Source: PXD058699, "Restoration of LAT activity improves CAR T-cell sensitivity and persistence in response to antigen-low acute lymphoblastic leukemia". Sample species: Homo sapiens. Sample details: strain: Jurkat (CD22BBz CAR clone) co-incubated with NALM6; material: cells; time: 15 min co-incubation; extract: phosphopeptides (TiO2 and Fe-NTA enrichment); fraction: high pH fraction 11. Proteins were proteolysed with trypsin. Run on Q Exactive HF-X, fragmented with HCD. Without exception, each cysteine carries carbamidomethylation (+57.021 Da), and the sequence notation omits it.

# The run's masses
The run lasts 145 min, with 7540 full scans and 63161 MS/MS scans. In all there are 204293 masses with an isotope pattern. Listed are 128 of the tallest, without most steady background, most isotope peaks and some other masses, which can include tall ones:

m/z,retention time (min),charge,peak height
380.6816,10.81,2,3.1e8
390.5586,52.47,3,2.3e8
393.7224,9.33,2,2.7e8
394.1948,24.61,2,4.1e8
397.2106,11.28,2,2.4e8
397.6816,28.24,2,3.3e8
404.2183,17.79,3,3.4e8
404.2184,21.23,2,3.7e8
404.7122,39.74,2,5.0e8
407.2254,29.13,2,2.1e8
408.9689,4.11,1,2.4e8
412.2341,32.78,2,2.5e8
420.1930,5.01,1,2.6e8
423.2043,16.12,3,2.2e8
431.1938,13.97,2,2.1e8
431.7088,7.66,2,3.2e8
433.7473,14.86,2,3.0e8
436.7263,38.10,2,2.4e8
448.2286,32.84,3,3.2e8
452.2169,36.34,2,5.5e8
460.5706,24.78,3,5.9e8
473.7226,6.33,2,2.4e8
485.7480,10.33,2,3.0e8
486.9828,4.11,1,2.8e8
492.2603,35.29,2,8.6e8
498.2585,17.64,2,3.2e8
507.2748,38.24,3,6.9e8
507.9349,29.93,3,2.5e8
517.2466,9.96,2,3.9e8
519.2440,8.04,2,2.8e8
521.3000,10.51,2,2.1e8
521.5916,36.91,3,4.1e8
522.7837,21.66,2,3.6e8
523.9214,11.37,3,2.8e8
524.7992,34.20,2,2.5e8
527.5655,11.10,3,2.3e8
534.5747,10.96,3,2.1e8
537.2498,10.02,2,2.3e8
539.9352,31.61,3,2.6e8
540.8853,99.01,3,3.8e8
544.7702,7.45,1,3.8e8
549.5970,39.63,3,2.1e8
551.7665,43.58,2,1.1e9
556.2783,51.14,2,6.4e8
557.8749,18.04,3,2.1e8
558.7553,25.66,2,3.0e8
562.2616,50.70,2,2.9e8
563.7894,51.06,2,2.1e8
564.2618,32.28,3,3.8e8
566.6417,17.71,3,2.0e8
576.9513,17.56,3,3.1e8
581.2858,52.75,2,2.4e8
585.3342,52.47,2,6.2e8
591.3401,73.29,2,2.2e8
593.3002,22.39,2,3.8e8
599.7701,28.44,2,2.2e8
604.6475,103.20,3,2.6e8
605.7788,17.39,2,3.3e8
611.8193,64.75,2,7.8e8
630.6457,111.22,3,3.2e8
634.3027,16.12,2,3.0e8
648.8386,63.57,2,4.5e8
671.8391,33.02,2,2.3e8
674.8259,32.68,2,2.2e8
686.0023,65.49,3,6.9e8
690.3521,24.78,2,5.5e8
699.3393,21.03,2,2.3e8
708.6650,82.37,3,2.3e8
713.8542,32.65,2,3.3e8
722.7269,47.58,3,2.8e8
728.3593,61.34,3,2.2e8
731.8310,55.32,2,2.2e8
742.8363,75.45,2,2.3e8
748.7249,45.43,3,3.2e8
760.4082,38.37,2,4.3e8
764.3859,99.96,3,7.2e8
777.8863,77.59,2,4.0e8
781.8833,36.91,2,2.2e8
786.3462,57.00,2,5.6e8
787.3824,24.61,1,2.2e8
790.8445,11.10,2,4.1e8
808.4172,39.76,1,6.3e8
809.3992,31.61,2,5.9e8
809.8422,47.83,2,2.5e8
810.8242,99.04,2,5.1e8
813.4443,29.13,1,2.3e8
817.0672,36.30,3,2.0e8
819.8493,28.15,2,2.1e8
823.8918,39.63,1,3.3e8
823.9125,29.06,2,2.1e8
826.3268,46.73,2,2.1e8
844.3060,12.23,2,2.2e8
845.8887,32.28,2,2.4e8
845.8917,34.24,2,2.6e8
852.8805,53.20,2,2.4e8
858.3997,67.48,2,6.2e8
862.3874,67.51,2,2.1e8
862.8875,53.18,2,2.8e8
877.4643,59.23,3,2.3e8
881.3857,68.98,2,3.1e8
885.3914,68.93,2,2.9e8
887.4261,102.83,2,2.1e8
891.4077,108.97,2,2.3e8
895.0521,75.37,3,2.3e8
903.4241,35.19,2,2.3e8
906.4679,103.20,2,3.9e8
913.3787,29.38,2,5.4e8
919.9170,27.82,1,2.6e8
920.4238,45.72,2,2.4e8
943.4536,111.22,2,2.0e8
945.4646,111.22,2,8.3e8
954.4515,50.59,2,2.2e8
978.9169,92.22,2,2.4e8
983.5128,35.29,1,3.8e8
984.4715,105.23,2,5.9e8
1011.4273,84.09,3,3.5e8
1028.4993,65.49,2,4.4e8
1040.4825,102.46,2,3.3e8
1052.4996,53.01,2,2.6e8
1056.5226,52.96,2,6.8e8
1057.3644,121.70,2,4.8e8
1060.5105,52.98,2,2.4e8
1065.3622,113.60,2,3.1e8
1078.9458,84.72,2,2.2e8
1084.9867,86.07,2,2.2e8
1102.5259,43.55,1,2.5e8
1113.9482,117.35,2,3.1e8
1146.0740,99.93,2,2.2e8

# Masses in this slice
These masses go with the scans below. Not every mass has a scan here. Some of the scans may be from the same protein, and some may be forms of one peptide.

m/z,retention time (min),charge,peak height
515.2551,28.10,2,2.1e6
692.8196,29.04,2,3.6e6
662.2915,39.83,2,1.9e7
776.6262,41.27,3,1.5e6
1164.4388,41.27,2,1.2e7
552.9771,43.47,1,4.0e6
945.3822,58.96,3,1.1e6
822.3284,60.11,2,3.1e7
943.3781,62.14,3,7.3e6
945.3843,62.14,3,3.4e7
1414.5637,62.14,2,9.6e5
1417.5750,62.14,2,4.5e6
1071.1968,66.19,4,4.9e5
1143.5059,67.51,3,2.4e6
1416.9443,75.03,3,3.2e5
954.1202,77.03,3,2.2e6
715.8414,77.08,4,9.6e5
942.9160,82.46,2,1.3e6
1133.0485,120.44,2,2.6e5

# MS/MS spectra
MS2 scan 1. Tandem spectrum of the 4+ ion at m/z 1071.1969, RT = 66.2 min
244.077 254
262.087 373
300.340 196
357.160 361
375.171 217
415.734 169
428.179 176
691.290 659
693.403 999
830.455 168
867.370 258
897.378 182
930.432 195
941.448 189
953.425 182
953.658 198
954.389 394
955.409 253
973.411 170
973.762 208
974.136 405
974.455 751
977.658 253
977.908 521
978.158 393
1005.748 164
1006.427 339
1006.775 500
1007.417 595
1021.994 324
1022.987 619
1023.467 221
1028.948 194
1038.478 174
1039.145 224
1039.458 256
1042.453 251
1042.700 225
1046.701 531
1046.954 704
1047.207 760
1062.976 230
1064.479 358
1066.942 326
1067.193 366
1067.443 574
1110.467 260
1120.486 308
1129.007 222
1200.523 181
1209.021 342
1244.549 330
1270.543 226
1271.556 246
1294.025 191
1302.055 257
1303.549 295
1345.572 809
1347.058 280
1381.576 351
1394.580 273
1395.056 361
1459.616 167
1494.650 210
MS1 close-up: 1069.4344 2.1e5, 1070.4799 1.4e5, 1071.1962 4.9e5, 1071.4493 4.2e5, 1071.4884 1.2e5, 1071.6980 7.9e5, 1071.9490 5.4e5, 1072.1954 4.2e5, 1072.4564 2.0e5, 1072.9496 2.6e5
Peptide: CTLPEHESPSQDISDACEAESTER[+6.0201]CEMS[+79.9663]EHPSQTVR[+6.0201], possible, 50%; CTLPEHESPSQDISDACEAES[+79.9663]TER[+6.0201]CEMSEHPSQTVR[+6.0201], unlikely, 30%; CTLPEHESPSQDISDACEAEST[+79.9663]ER[+6.0201]CEMSEHPSQTVR[+6.0201], unlikely, 10%
Fragments explained for the first candidate:
* 244.077 = b2-H2O
* 262.087 = b2
* 357.160 = b3-H2O
* 375.171 = b3
* 415.734 = y7^2
* 428.179 = internal-PSQD
* 691.290 = b12^2
* 693.403 = y6
* 830.455 = y7
* 867.370 = b7
* 954.389 = b8
* 977.658 = y33^4
* 977.908 = y33^4+i
* 978.158 = y33^4+2i
* 1046.701 = precursor-H3PO4^4
* 1046.954 = precursor-H3PO4^4+i
* 1047.207 = precursor-H3PO4^4+2i
* 1064.479 = y18-H3PO4^2
* 1066.942 = precursor-NH3^4
* 1067.193 = precursor-NH3^4+i
* 1067.443 = precursor-NH3^4+2i
* 1120.486 = b10-H2O
* 1129.007 = y19-H3PO4^2
* 1209.021 = y20-H3PO4^2
* 1244.549 = y21-H3PO4^2
* 1302.055 = y22-H3PO4^2
* 1345.572 = y23-H3PO4^2
* 1381.576 = b12
* 1394.580 = y23^2
* 1459.616 = y25-H3PO4^2
* 1494.650 = b13

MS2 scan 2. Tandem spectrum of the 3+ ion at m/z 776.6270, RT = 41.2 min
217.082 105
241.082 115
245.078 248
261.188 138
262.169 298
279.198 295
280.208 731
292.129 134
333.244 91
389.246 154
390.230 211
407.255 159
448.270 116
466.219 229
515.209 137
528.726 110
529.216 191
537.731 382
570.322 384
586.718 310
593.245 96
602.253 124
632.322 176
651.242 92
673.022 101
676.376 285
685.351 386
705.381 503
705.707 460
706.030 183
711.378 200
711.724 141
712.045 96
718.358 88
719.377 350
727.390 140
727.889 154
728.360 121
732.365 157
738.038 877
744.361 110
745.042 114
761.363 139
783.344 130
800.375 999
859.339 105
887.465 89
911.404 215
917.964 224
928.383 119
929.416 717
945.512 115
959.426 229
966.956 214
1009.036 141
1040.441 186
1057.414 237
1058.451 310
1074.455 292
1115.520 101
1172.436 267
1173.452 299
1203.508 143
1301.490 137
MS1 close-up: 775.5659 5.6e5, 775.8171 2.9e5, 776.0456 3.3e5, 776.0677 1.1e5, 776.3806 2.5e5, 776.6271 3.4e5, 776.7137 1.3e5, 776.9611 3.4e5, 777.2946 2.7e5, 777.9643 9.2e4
Peptide: K[+4.0251]SLDS[+79.9663]DES[+79.9663]EDEEDDYQQK[+4.0251], confident, 98%
Peaks accounted for:
* 261.188 = y2-H2O
* 262.169 = y2-NH3
* 279.198 = y2
* 333.244 = b3
* 389.246 = y3-H2O
* 390.230 = y3-NH3
* 407.255 = y3
* 448.270 = b4
* 570.322 = y4
* 586.718 = b10-H3PO4^2
* 632.322 = b6-H3PO4
* 651.242 = b11-H3PO4^2
* 685.351 = y5
* 761.363 = b7-H3PO4
* 783.344 = y6-NH3
* 800.375 = y6
* 859.339 = b7
* 911.404 = y7-H2O
* 929.416 = y7
* 1040.441 = y8-H2O
* 1057.414 = b9-H3PO4
* 1058.451 = y8
* 1172.436 = b10-H3PO4
* 1301.490 = b11-H3PO4

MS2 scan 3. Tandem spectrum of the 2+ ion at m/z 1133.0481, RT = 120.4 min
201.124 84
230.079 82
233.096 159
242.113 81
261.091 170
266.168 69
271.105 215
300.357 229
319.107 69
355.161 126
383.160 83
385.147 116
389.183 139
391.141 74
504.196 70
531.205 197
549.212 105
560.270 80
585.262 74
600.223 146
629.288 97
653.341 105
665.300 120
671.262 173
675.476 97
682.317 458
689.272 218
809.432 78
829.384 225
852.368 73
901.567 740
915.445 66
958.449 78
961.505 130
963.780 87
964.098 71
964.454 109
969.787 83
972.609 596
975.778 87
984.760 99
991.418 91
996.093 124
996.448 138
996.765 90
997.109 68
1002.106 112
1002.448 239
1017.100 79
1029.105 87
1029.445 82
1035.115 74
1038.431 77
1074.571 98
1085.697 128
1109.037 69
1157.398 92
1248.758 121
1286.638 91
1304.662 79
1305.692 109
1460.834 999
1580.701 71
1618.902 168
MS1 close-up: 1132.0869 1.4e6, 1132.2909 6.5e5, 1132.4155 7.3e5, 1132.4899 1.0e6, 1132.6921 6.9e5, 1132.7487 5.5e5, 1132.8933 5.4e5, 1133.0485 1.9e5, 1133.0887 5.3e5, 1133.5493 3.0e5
Peptide: AS[+79.9663]TFCGTPDYIAPEILQGLK[+4.0251], possible, 45%; AST[+79.9663]FCGTPDYIAPEILQGLK[+4.0251], possible, 40%; other, unlikely, 15%
Fragments explained for the first candidate:
* 242.113 = b3-H3PO4
* 319.107 = internal-CGT
* 389.183 = b4-H3PO4
* 549.212 = b5-H3PO4
* 675.476 = y6
* 901.567 = y8
* 972.609 = y9
* 1085.697 = y10
* 1248.758 = y11
* 1460.834 = y13
* 1618.902 = y15

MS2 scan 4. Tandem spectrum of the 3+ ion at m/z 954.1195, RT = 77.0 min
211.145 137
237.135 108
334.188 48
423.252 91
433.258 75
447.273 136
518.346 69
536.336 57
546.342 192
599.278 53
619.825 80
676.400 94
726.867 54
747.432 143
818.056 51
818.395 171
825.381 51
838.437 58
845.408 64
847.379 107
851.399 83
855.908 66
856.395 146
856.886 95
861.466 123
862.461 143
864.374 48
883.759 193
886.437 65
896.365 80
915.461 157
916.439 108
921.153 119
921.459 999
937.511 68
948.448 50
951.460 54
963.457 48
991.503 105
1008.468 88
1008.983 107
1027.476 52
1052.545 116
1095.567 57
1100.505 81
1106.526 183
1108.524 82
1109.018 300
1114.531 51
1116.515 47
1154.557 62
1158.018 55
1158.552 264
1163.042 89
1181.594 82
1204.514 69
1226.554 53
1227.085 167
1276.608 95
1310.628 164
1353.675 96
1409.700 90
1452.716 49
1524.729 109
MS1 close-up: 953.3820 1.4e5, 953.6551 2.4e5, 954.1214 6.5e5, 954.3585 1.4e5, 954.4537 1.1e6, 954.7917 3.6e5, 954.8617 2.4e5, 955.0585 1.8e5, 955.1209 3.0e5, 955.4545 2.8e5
Peptide: LPVHVYEVDEEVDK[+4.0251]DEDAAS[+79.9663]LGSQK[+4.0251], confident, 98%
Peaks accounted for:
* 211.145 = b2
* 237.135 = internal-VH
* 334.188 = internal-PVH
* 423.252 = y4
* 433.258 = internal-PVHV
* 447.273 = b4
* 518.346 = a5
* 536.336 = y5
* 546.342 = b5
* 619.825 = y12-H3PO4^2
* 676.400 = y7-H3PO4
* 726.867 = y14-H3PO4^2
* 747.432 = y8-H3PO4
* 838.437 = b7
* 845.408 = y8
* 855.908 = y16-H3PO4^2
* 862.461 = y9-H3PO4
* 886.437 = b15^2
* 921.459 = precursor-H3PO4^3
* 937.511 = b8
* 948.448 = precursor-NH3^3
* 991.503 = y10-H3PO4
* 1008.468 = b17^2
* 1027.476 = y19-H3PO4^2
* 1052.545 = b9
* 1106.526 = y11-H3PO4
* 1109.018 = y20-H3PO4^2
* 1158.018 = y20^2
* 1158.552 = y21-H3PO4^2
* 1181.594 = b10
* 1204.514 = y11
* 1227.085 = y22-H3PO4^2
* 1276.608 = y23-H3PO4^2
* 1310.628 = b11
* 1353.675 = y13-H3PO4
* 1409.700 = b12
* 1524.729 = b13

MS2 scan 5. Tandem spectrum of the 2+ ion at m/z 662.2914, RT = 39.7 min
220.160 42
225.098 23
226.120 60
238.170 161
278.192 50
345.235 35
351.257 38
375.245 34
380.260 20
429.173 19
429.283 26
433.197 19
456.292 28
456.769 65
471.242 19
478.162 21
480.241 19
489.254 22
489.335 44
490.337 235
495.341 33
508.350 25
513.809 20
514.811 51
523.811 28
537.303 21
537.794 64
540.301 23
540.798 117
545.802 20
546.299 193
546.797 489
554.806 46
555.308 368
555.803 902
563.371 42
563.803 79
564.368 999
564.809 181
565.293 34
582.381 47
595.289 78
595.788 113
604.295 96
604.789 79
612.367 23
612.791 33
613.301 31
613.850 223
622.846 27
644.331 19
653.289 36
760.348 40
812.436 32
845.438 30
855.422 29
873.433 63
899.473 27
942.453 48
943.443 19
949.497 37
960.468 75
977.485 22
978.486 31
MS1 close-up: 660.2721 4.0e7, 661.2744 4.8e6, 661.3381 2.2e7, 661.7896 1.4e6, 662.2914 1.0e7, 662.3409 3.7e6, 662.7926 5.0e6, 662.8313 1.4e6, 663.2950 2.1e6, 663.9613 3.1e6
Peptide: QSS[+79.9663]S[+79.9663]R[+6.0201]FNLSK[+4.0251], unlikely, 25%; QS[+79.9663]SS[+79.9663]R[+6.0201]FNLSK[+4.0251], unlikely, 10%; QS[+79.9663]S[+79.9663]SR[+6.0201]FNLSK[+4.0251], unlikely, 5%; other, possible, 60%
Fragments explained for the first candidate:
* 220.160 = y2-H2O
* 238.170 = y2
* 351.257 = y3
* 471.242 = y7^2
* 478.162 = b7-H2O^2
* 612.367 = y5
* 613.301 = precursor-H3PO4^2
* 653.289 = precursor-H2O^2

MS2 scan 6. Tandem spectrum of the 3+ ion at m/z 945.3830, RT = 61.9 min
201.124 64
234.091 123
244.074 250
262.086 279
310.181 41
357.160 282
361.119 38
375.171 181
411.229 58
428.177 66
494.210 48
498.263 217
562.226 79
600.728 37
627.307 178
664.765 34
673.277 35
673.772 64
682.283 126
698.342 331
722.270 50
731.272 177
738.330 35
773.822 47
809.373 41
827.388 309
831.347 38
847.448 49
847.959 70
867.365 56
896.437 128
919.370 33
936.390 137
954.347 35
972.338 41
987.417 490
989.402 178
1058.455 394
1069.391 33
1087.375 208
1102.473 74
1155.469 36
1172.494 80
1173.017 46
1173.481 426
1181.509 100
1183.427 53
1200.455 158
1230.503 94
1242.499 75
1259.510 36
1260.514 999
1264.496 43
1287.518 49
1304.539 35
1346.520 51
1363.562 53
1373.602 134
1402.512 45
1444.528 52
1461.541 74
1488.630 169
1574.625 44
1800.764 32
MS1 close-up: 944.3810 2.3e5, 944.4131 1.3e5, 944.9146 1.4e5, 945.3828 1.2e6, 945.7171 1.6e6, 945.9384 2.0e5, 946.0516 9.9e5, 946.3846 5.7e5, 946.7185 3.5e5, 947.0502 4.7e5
Peptide: CTLPEHES[+79.9663]PSQDISDACEAESTER[+6.0201], confident, 98%
Peaks accounted for:
* 201.124 = internal-IS
* 234.091 = a2
* 244.074 = b2-H2O
* 262.086 = b2
* 310.181 = y2
* 357.160 = b3-H2O
* 361.119 = internal-ACE
* 375.171 = b3
* 411.229 = y3
* 428.177 = internal-PSQD
* 494.210 = y8^2
* 498.263 = y4
* 600.728 = b10-H2O^2
* 627.307 = y5
* 682.283 = b12-H3PO4^2
* 698.342 = y6
* 722.270 = b12-H2O^2
* 731.272 = b12^2
* 738.330 = b6
* 809.373 = y7-H2O
* 827.388 = y7
* 867.365 = b7
* 936.390 = b8-H3PO4
* 987.417 = y8
* 1058.455 = y9
* 1155.469 = y10-H2O
* 1173.481 = y10
* 1181.509 = y21-H3PO4^2
* 1200.455 = b10-H2O
* 1242.499 = y11-H2O
* 1260.514 = y11
* 1346.520 = b11
* 1363.562 = b12-H3PO4
* 1373.602 = y12
* 1461.541 = b12
* 1488.630 = y13
* 1574.625 = b13
* 1800.764 = y16

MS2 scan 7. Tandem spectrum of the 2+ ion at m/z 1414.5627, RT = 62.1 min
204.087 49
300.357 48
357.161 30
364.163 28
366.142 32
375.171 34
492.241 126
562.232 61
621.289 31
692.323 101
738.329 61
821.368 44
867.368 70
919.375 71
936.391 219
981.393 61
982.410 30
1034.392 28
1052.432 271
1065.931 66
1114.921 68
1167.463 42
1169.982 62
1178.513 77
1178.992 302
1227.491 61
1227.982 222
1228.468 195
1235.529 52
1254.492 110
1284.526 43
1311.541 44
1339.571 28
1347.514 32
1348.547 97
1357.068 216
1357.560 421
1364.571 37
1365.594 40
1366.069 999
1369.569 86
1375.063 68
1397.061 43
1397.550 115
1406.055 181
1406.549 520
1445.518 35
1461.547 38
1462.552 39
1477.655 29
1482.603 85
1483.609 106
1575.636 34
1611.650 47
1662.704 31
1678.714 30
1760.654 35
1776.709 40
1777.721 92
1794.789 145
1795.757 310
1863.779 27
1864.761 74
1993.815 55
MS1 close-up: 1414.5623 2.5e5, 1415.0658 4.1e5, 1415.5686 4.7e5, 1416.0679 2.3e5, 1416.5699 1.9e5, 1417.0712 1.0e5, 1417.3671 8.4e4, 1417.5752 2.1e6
Compared with scan 6, the neutral mass is about 6.02 Da lighter. Shared peaks include that scan's b3, b6, b7 and b12. Moved by the same mass: that scan's y4 to 492.241, y5 to 621.289, y6 to 692.323, y7 to 821.368, y8 to 981.393.
Peptide: CTLPEHES[+79.9663]PSQDISDACEAESTER, probable, 90%; CTLPEHESPS[+79.9663]QDISDACEAESTER, unlikely, 5%
Fragments explained for the first candidate:
* 357.161 = b3-H2O
* 364.163 = internal-PEH
* 375.171 = b3
* 492.241 = y4
* 621.289 = y5
* 692.323 = y6
* 738.329 = b6
* 821.368 = y7
* 867.368 = b7
* 936.391 = b8-H3PO4
* 981.393 = y8
* 1052.432 = y9
* 1167.463 = y10
* 1227.491 = y21^2
* 1254.492 = y11
* 1406.055 = precursor-NH3^2
* 1406.549 = precursor-NH3^2+i
* 1461.547 = b12
* 1462.552 = b12+i
* 1482.603 = y13
* 1483.609 = y13+i
* 1678.714 = b15-H3PO4
* 1776.709 = b15
* 1777.721 = y16-NH3
* 1863.779 = y17-H3PO4

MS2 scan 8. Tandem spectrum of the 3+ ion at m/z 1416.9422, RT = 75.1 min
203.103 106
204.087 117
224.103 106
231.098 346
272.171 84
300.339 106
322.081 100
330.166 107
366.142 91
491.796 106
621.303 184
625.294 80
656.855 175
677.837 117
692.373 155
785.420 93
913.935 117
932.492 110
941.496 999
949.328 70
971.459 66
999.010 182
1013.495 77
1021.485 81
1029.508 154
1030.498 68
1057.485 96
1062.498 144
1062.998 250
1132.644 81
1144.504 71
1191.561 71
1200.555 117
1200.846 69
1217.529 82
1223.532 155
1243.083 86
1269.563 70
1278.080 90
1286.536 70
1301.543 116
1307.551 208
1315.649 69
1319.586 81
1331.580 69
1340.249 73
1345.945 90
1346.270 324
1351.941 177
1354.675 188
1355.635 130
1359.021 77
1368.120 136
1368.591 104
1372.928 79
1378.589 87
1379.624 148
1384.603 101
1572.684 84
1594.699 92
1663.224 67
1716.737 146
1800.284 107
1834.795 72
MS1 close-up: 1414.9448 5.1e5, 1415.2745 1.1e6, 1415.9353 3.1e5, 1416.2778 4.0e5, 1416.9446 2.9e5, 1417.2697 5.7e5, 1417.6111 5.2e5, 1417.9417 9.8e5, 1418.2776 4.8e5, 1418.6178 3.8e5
Peptide: TEVPGS[+79.9663]PAGTEGNCQEATGPSTVDTQNEPLDM[+15.9949]K[+4.0251]EPDEEK[+4.0251], unlikely, 35%; TEVPGSPAGTEGNCQEATGPST[+79.9663]VDTQNEPLDM[+15.9949]K[+4.0251]EPDEEK[+4.0251], unlikely, 10%; TEVPGSPAGTEGNCQEATGPS[+79.9663]TVDTQNEPLDM[+15.9949]K[+4.0251]EPDEEK[+4.0251], unlikely, 5%; other, possible, 50%
Fragments explained for the first candidate:
* 203.103 = a2
* 231.098 = b2
* 322.081 = internal-PGS[+79.9663]
* 330.166 = b3
* 621.303 = y5
* 677.837 = y11^2
* 913.935 = y15^2
* 1029.508 = y8
* 1062.498 = y18-H2O^2
* 1062.998 = y18-NH3^2
* 1340.249 = y37^3
* 1354.675 = y11

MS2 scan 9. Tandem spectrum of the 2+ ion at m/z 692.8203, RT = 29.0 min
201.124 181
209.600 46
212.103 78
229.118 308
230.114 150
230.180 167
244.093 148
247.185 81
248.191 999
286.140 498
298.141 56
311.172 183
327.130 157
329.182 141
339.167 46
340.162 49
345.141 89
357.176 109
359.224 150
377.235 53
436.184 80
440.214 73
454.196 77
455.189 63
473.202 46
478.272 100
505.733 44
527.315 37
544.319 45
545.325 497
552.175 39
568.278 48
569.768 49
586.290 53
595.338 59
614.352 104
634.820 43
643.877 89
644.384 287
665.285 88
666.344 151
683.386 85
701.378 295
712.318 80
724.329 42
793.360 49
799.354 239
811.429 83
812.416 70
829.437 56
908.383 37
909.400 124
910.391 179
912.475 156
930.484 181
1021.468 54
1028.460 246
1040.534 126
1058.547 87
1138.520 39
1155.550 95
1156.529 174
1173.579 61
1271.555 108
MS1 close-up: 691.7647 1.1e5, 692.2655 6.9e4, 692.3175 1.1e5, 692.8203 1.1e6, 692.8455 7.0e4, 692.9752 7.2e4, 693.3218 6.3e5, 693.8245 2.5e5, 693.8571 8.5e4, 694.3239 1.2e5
Peptide: IDGATQSS[+79.9663]PAEPK[+4.0251], confident, 99%
Peaks accounted for:
* 201.124 = a2
* 212.103 = internal-TQ-H2O
* 229.118 = b2
* 230.114 = internal-TQ
* 230.180 = y2-H2O
* 244.093 = internal-DGA
* 248.191 = y2
* 286.140 = b3
* 298.141 = internal-PAE
* 329.182 = a4
* 339.167 = b4-H2O
* 345.141 = internal-DGAT
* 357.176 = b4
* 359.224 = y3-H2O
* 377.235 = y3
* 440.214 = b5-H2O
* 505.733 = y9-H2O^2
* 527.315 = y5-H2O
* 545.325 = y5
* 568.278 = b6-H2O
* 586.290 = b6
* 614.352 = y6-H3PO4
* 701.378 = y7-H3PO4
* 712.318 = y6
* 799.354 = y7
* 829.437 = y8-H3PO4
* 909.400 = y8-H2O
* 910.391 = y8-NH3
* 930.484 = y9-H3PO4
* 1028.460 = y9
* 1058.547 = y11-H3PO4
* 1138.520 = y11-H2O
* 1156.529 = y11
* 1173.579 = y12-H3PO4
* 1271.555 = y12

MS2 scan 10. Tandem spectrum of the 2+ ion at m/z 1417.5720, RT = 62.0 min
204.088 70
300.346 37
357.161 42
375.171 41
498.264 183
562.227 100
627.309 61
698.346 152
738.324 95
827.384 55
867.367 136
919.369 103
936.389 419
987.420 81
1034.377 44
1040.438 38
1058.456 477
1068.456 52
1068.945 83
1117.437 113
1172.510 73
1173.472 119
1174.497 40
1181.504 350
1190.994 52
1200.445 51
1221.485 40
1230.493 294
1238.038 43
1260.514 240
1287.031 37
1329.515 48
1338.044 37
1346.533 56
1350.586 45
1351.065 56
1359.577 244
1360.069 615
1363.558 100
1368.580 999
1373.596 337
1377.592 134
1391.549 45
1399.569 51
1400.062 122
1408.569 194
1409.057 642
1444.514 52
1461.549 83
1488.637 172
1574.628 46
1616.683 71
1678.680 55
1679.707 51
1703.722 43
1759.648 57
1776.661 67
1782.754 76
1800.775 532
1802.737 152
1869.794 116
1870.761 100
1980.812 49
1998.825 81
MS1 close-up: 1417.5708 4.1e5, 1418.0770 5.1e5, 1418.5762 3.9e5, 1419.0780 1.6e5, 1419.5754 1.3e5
The same neutral mass as scan 6, at another charge and at about the same time. The peaks in common include that scan's y7, y8, y9, y10, y11, y12, y13 and y16.
Peptide: CTLPEHES[+79.9663]PSQDISDACEAESTER[+6.0201], confident, 99%
Peaks accounted for:
* 357.161 = b3-H2O
* 375.171 = b3
* 498.264 = y4
* 627.309 = y5
* 698.346 = y6
* 738.324 = b6
* 827.384 = y7
* 867.367 = b7
* 936.389 = b8-H3PO4
* 987.420 = y8
* 1034.377 = b8
* 1040.438 = y9-H2O
* 1058.456 = y9
* 1068.456 = y19-H3PO4^2
* 1117.437 = y19^2
* 1173.472 = y10
* 1181.504 = y21-H3PO4^2
* 1200.445 = b10-H2O
* 1221.485 = y21-H2O^2
* 1230.493 = y21^2
* 1238.038 = y22-H3PO4^2
* 1260.514 = y11
* 1287.031 = y22^2
* 1346.533 = b11
* 1363.558 = b12-H3PO4
* 1368.580 = precursor-H3PO4^2
* 1373.596 = y12
* 1408.569 = precursor-H2O^2
* 1409.057 = precursor-NH3^2
* 1444.514 = b12-NH3
* 1461.549 = b12
* 1488.637 = y13
* 1574.628 = b13
* 1616.683 = y14
* 1678.680 = b15-H3PO4
* 1703.722 = y15
* 1759.648 = b15-NH3
* 1776.661 = b15
* 1782.754 = y16-H2O
* 1800.775 = y16
* 1869.794 = y17-H3PO4
* 1998.825 = y18-H3PO4

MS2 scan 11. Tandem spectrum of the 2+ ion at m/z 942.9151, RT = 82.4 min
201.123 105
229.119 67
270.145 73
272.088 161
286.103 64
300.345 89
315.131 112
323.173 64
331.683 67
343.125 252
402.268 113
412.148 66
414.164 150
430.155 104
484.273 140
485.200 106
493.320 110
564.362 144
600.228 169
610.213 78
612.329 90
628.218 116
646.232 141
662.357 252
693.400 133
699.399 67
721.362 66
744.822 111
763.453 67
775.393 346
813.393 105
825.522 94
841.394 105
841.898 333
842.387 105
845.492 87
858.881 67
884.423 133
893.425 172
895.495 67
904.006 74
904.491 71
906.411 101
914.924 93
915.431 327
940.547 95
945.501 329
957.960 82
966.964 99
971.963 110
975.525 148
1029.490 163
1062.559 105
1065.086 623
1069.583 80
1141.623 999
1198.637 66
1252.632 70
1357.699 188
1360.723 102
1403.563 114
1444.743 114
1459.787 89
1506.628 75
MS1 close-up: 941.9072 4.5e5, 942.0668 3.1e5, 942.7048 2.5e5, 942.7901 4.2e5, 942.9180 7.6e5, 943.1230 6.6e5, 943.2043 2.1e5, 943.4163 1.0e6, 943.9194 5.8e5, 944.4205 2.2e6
Peptide: S[+79.9663]DSASSEPVGIYQGFEK[+4.0251], likely, 65%; SDS[+79.9663]ASSEPVGIYQGFEK[+4.0251], unlikely, 30%
Fragments explained for the first candidate:
* 272.088 = b3-H3PO4
* 343.125 = b4-H3PO4
* 430.155 = b5-H3PO4
* 484.273 = y4
* 612.329 = y5
* 646.232 = b7-H3PO4
* 775.393 = y6
* 945.501 = y8
* 1141.623 = y10
* 1357.699 = y12
* 1444.743 = y13

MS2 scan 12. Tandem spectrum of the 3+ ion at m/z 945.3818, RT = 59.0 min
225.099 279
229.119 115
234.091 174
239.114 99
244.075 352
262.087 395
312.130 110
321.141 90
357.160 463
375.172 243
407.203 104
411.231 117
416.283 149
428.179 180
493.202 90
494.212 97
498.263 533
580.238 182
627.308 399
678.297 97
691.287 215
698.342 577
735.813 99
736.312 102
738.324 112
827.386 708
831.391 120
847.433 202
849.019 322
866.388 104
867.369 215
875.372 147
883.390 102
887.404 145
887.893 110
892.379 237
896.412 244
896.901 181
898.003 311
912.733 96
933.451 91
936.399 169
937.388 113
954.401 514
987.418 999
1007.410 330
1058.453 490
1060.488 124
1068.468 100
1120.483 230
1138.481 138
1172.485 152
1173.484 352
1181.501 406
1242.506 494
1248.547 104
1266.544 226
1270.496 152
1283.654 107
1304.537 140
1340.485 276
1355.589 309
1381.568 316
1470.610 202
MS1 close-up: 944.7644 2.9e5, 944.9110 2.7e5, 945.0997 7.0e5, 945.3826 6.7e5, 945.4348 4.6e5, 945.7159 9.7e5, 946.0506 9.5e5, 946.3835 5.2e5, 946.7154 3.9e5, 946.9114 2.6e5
The same precursor as scan 6, but 3 min earlier. A modification may sit on another residue here, which would move the fragments between the two sites. Recurring here: scan 6's y4, y5, y6, y7, y8, y8^2, y9 and y10.
Peptide: CTLPEHESPSQDIS[+79.9663]DACEAESTER[+6.0201], confident, 99%
Peaks accounted for:
* 229.119 = internal-DI
* 234.091 = a2
* 244.075 = b2-H2O
* 262.087 = b2
* 357.160 = b3-H2O
* 375.172 = b3
* 411.231 = y3
* 428.179 = internal-PSQD
* 493.202 = internal-PEHE
* 494.212 = y8^2
* 498.263 = y4
* 580.238 = internal-PEHES
* 627.308 = y5
* 678.297 = y12-H3PO4^2
* 691.287 = b12^2
* 698.342 = y6
* 735.813 = y13-H3PO4^2
* 736.312 = y13-H3PO4^2+i
* 738.324 = b6
* 827.386 = y7
* 867.369 = b7
* 875.372 = b16-H3PO4^2
* 912.733 = precursor-H3PO4^3
* 936.399 = b8-H2O
* 954.401 = b8
* 987.418 = y8
* 1058.453 = y9
* 1120.483 = b10-H2O
* 1138.481 = b10
* 1173.484 = y10
* 1181.501 = y21-H3PO4^2
* 1242.506 = y11-H3PO4
* 1248.547 = b11-H2O
* 1266.544 = b11
* 1340.485 = y11
* 1355.589 = y12-H3PO4
* 1381.568 = b12
* 1470.610 = y13-H3PO4

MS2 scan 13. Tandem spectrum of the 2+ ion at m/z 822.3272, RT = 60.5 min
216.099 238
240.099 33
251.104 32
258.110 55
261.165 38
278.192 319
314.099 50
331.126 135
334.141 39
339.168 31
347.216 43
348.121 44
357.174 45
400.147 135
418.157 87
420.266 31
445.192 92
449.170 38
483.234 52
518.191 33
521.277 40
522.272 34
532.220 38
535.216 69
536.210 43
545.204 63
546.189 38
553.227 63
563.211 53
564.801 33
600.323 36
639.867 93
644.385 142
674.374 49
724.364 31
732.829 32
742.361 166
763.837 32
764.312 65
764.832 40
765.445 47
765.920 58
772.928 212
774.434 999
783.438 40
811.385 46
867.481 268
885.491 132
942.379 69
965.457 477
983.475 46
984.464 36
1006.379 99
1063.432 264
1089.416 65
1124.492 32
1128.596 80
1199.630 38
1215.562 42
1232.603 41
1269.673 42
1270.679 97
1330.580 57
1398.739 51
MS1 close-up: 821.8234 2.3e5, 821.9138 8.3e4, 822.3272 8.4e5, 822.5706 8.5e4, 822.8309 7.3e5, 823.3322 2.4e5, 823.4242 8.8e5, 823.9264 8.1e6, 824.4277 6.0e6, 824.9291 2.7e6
Peptide: SQDSYPGS[+79.9663]PSLS[+79.9663]PR[+6.0201], confident, 99%
Peaks accounted for:
* 216.099 = b2
* 251.104 = internal-SY
* 261.165 = y2-NH3
* 278.192 = y2
* 314.099 = b3-NH3
* 331.126 = b3
* 347.216 = y3-H3PO4
* 400.147 = b4-H2O
* 418.157 = b4
* 445.192 = y3
* 483.234 = y9-H3PO4^2
* 532.220 = y9^2
* 563.211 = b5-H2O
* 644.385 = y6-H3PO4
* 742.361 = y6
* 811.385 = y7-H3PO4
* 965.457 = y9-H3PO4
* 1063.432 = y9
* 1215.562 = y11-H3PO4
* 1330.580 = y12-H3PO4

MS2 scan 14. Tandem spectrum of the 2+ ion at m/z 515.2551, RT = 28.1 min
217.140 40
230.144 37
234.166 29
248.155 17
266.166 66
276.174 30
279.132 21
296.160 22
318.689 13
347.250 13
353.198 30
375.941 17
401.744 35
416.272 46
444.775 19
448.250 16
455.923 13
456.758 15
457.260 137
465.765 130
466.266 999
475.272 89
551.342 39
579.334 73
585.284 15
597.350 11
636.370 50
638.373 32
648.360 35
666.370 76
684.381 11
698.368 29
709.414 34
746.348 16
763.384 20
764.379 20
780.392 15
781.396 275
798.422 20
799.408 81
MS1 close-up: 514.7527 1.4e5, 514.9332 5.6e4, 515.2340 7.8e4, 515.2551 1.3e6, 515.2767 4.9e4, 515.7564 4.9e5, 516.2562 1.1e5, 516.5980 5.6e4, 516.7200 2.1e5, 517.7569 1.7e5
Peptide: AR[+6.0201]LS[+79.9663]YSDK[+4.0251], probable, 90%; AR[+6.0201]LSYS[+79.9663]DK[+4.0251], unlikely, 10%
Fragments explained for the first candidate:
* 217.140 = b2-NH3
* 234.166 = b2
* 248.155 = y2-H2O
* 266.166 = y2
* 347.250 = b3
* 353.198 = y3
* 416.272 = b4-H3PO4
* 466.266 = precursor-H3PO4^2
* 579.334 = b5-H3PO4
* 585.284 = y5-H3PO4
* 666.370 = b6-H3PO4
* 698.368 = y6-H3PO4
* 746.348 = b6-H2O
* 781.396 = b7-H3PO4

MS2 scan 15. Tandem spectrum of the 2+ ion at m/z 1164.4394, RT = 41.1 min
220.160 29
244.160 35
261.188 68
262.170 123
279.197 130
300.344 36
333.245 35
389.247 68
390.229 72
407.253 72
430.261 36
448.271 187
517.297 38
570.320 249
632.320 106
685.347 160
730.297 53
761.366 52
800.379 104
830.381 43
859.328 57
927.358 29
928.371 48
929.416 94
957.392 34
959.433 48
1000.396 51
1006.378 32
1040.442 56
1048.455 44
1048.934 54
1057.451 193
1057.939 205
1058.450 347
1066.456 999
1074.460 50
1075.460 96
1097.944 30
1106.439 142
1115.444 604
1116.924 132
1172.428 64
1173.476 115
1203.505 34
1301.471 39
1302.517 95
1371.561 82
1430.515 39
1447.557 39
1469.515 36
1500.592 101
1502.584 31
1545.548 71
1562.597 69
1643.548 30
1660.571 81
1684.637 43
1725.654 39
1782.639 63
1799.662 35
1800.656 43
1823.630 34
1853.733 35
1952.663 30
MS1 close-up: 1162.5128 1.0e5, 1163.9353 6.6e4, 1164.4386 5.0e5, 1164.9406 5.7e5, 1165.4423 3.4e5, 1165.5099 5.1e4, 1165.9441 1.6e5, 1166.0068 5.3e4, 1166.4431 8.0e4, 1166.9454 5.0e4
The same neutral mass as scan 2, at another charge and at about the same time. The peaks in common include scan 2's b7, y2, y3, y4, y5, y6, y7 and y8.
Peptide: K[+4.0251]SLDS[+79.9663]DES[+79.9663]EDEEDDYQQK[+4.0251], confident, 99%
Peaks accounted for:
* 220.160 = b2
* 261.188 = y2-H2O
* 262.170 = y2-NH3
* 279.197 = y2
* 333.245 = b3
* 389.247 = y3-H2O
* 390.229 = y3-NH3
* 407.253 = y3
* 430.261 = b4-H2O
* 448.271 = b4
* 517.297 = b5-H3PO4
* 570.320 = y4
* 632.320 = b6-H3PO4
* 685.347 = y5
* 730.297 = b6
* 761.366 = b7-H3PO4
* 800.379 = y6
* 859.328 = b7
* 928.371 = b8-H3PO4
* 929.416 = y7
* 1040.442 = y8-H2O
* 1058.450 = y8
* 1115.444 = precursor-H3PO4^2
* 1172.428 = b10-H3PO4
* 1173.476 = y9
* 1301.471 = b11-H3PO4
* 1302.517 = y10
* 1371.561 = y11-H3PO4
* 1430.515 = b12-H3PO4
* 1469.515 = y11
* 1500.592 = y12-H3PO4
* 1545.548 = b13-H3PO4
* 1643.548 = b13
* 1660.571 = b14-H3PO4
* 1782.639 = y14-H3PO4
* 1823.630 = b15-H3PO4

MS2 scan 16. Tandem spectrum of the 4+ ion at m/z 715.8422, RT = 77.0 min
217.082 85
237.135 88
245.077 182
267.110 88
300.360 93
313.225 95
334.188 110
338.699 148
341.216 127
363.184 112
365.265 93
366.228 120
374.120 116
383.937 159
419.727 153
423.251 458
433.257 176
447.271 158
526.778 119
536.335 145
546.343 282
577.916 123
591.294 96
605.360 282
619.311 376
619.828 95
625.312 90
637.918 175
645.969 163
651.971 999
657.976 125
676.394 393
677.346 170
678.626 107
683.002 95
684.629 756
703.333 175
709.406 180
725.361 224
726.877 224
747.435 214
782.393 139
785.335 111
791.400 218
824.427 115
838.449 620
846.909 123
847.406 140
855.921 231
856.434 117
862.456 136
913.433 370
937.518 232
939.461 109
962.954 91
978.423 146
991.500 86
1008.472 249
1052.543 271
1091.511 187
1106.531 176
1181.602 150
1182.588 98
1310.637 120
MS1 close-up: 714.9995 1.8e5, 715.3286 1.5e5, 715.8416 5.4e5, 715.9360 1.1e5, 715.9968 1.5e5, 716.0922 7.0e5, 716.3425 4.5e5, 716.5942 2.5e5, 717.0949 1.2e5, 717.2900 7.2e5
Same neutral mass as scan 4, in a different charge state and at about the same time. Shared peaks include that scan's b7, b8, b9, b10, b11, b17^2, y4 and y5.
Peptide: LPVHVYEVDEEVDK[+4.0251]DEDAAS[+79.9663]LGSQK[+4.0251], confident, 99%
Peaks accounted for:
* 217.082 = internal-DE-CO
* 237.135 = internal-VH
* 245.077 = internal-DE
* 334.188 = internal-PVH
* 338.699 = y7-H3PO4^2
* 363.184 = internal-DK[+4.0251]D
* 366.228 = y3
* 374.120 = internal-DEE
* 419.727 = b7^2
* 423.251 = y4
* 433.257 = internal-PVHV
* 447.271 = b4
* 526.778 = b9^2
* 536.335 = y5
* 546.343 = b5
* 591.294 = b10^2
* 605.360 = y6-H3PO4
* 619.828 = y12-H3PO4^2
* 676.394 = y7-H3PO4
* 677.346 = y13-H3PO4^2
* 703.333 = y6
* 709.406 = b6
* 725.361 = internal-PVHVYE
* 726.877 = y14-H3PO4^2
* 747.435 = y8-H3PO4
* 791.400 = y15-H3PO4^2
* 838.449 = b7
* 855.921 = y16-H3PO4^2
* 862.456 = y9-H3PO4
* 913.433 = y17-H3PO4^2
* 937.518 = b8
* 962.954 = y18-H3PO4^2
* 991.500 = y10-H3PO4
* 1008.472 = b17^2
* 1052.543 = b9
* 1106.531 = y11-H3PO4
* 1181.602 = b10
* 1310.637 = b11

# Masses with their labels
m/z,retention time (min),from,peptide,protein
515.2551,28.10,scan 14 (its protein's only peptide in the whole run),AR[+6.0201]LS[+79.9663]YSDK[+4.0251] (site uncertain),PRKCD (rests on one peptide)
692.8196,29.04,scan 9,IDGATQSS[+79.9663]PAEPK[+4.0251],LRRFIP1
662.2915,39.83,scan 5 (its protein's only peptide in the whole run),QSS[+79.9663]S[+79.9663]R[+6.0201]FNLSK[+4.0251] (only a guess),"PPP2R5D, if the peptide is right (rests on one peptide)"
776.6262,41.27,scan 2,K[+4.0251]SLDS[+79.9663]DES[+79.9663]EDEEDDYQQK[+4.0251],PDAP1
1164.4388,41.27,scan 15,K[+4.0251]SLDS[+79.9663]DES[+79.9663]EDEEDDYQQK[+4.0251],PDAP1
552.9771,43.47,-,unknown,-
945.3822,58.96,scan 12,CTLPEHESPSQDIS[+79.9663]DACEAESTER[+6.0201],LRRFIP1
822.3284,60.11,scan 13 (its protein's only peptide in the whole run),SQDSYPGS[+79.9663]PSLS[+79.9663]PR[+6.0201],RANBP10 (rests on one peptide)
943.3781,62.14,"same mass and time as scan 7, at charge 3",CTLPEHES[+79.9663]PSQDISDACEAESTER (site uncertain),LRRFIP1
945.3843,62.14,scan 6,CTLPEHES[+79.9663]PSQDISDACEAESTER[+6.0201],LRRFIP1
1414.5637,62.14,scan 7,CTLPEHES[+79.9663]PSQDISDACEAESTER (site uncertain),LRRFIP1
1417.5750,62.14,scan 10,CTLPEHES[+79.9663]PSQDISDACEAESTER[+6.0201],LRRFIP1
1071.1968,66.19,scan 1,CTLPEHESPSQDISDACEAESTER[+6.0201]CEMS[+79.9663]EHPSQTVR[+6.0201] (site uncertain),LRRFIP1
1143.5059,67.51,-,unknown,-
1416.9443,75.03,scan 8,TEVPGS[+79.9663]PAGTEGNCQEATGPSTVDTQNEPLDM[+15.9949]K[+4.0251]EPDEEK[+4.0251] (only a guess),"LRRFIP1, if the peptide is right"
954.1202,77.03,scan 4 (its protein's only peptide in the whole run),LPVHVYEVDEEVDK[+4.0251]DEDAAS[+79.9663]LGSQK[+4.0251],DOCK9 (rests on one peptide)
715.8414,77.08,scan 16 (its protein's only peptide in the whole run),LPVHVYEVDEEVDK[+4.0251]DEDAAS[+79.9663]LGSQK[+4.0251],DOCK9 (rests on one peptide)
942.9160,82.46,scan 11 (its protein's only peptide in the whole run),S[+79.9663]DSASSEPVGIYQGFEK[+4.0251] (site uncertain),PRKCD (rests on one peptide)
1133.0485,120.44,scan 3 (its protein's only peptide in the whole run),AS[+79.9663]TFCGTPDYIAPEILQGLK[+4.0251] (site uncertain),PRKCD (rests on one peptide)

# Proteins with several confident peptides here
- Scans 1, 6, 7, 9, 10 and 12: 3 peptides of Leucine-rich repeat flightless-interacting protein 1 (LRRFIP1, Q32MZ4). These scans cover residues 707-719 and 726-761 of its 808 residues. Scan 8 may belong here too.
- Scans 3, 11 and 14: 3 peptides of Protein kinase C delta type (PRKCD, Q05655). These scans cover residues 302-318, 505-524 and 642-649 of its 676 residues.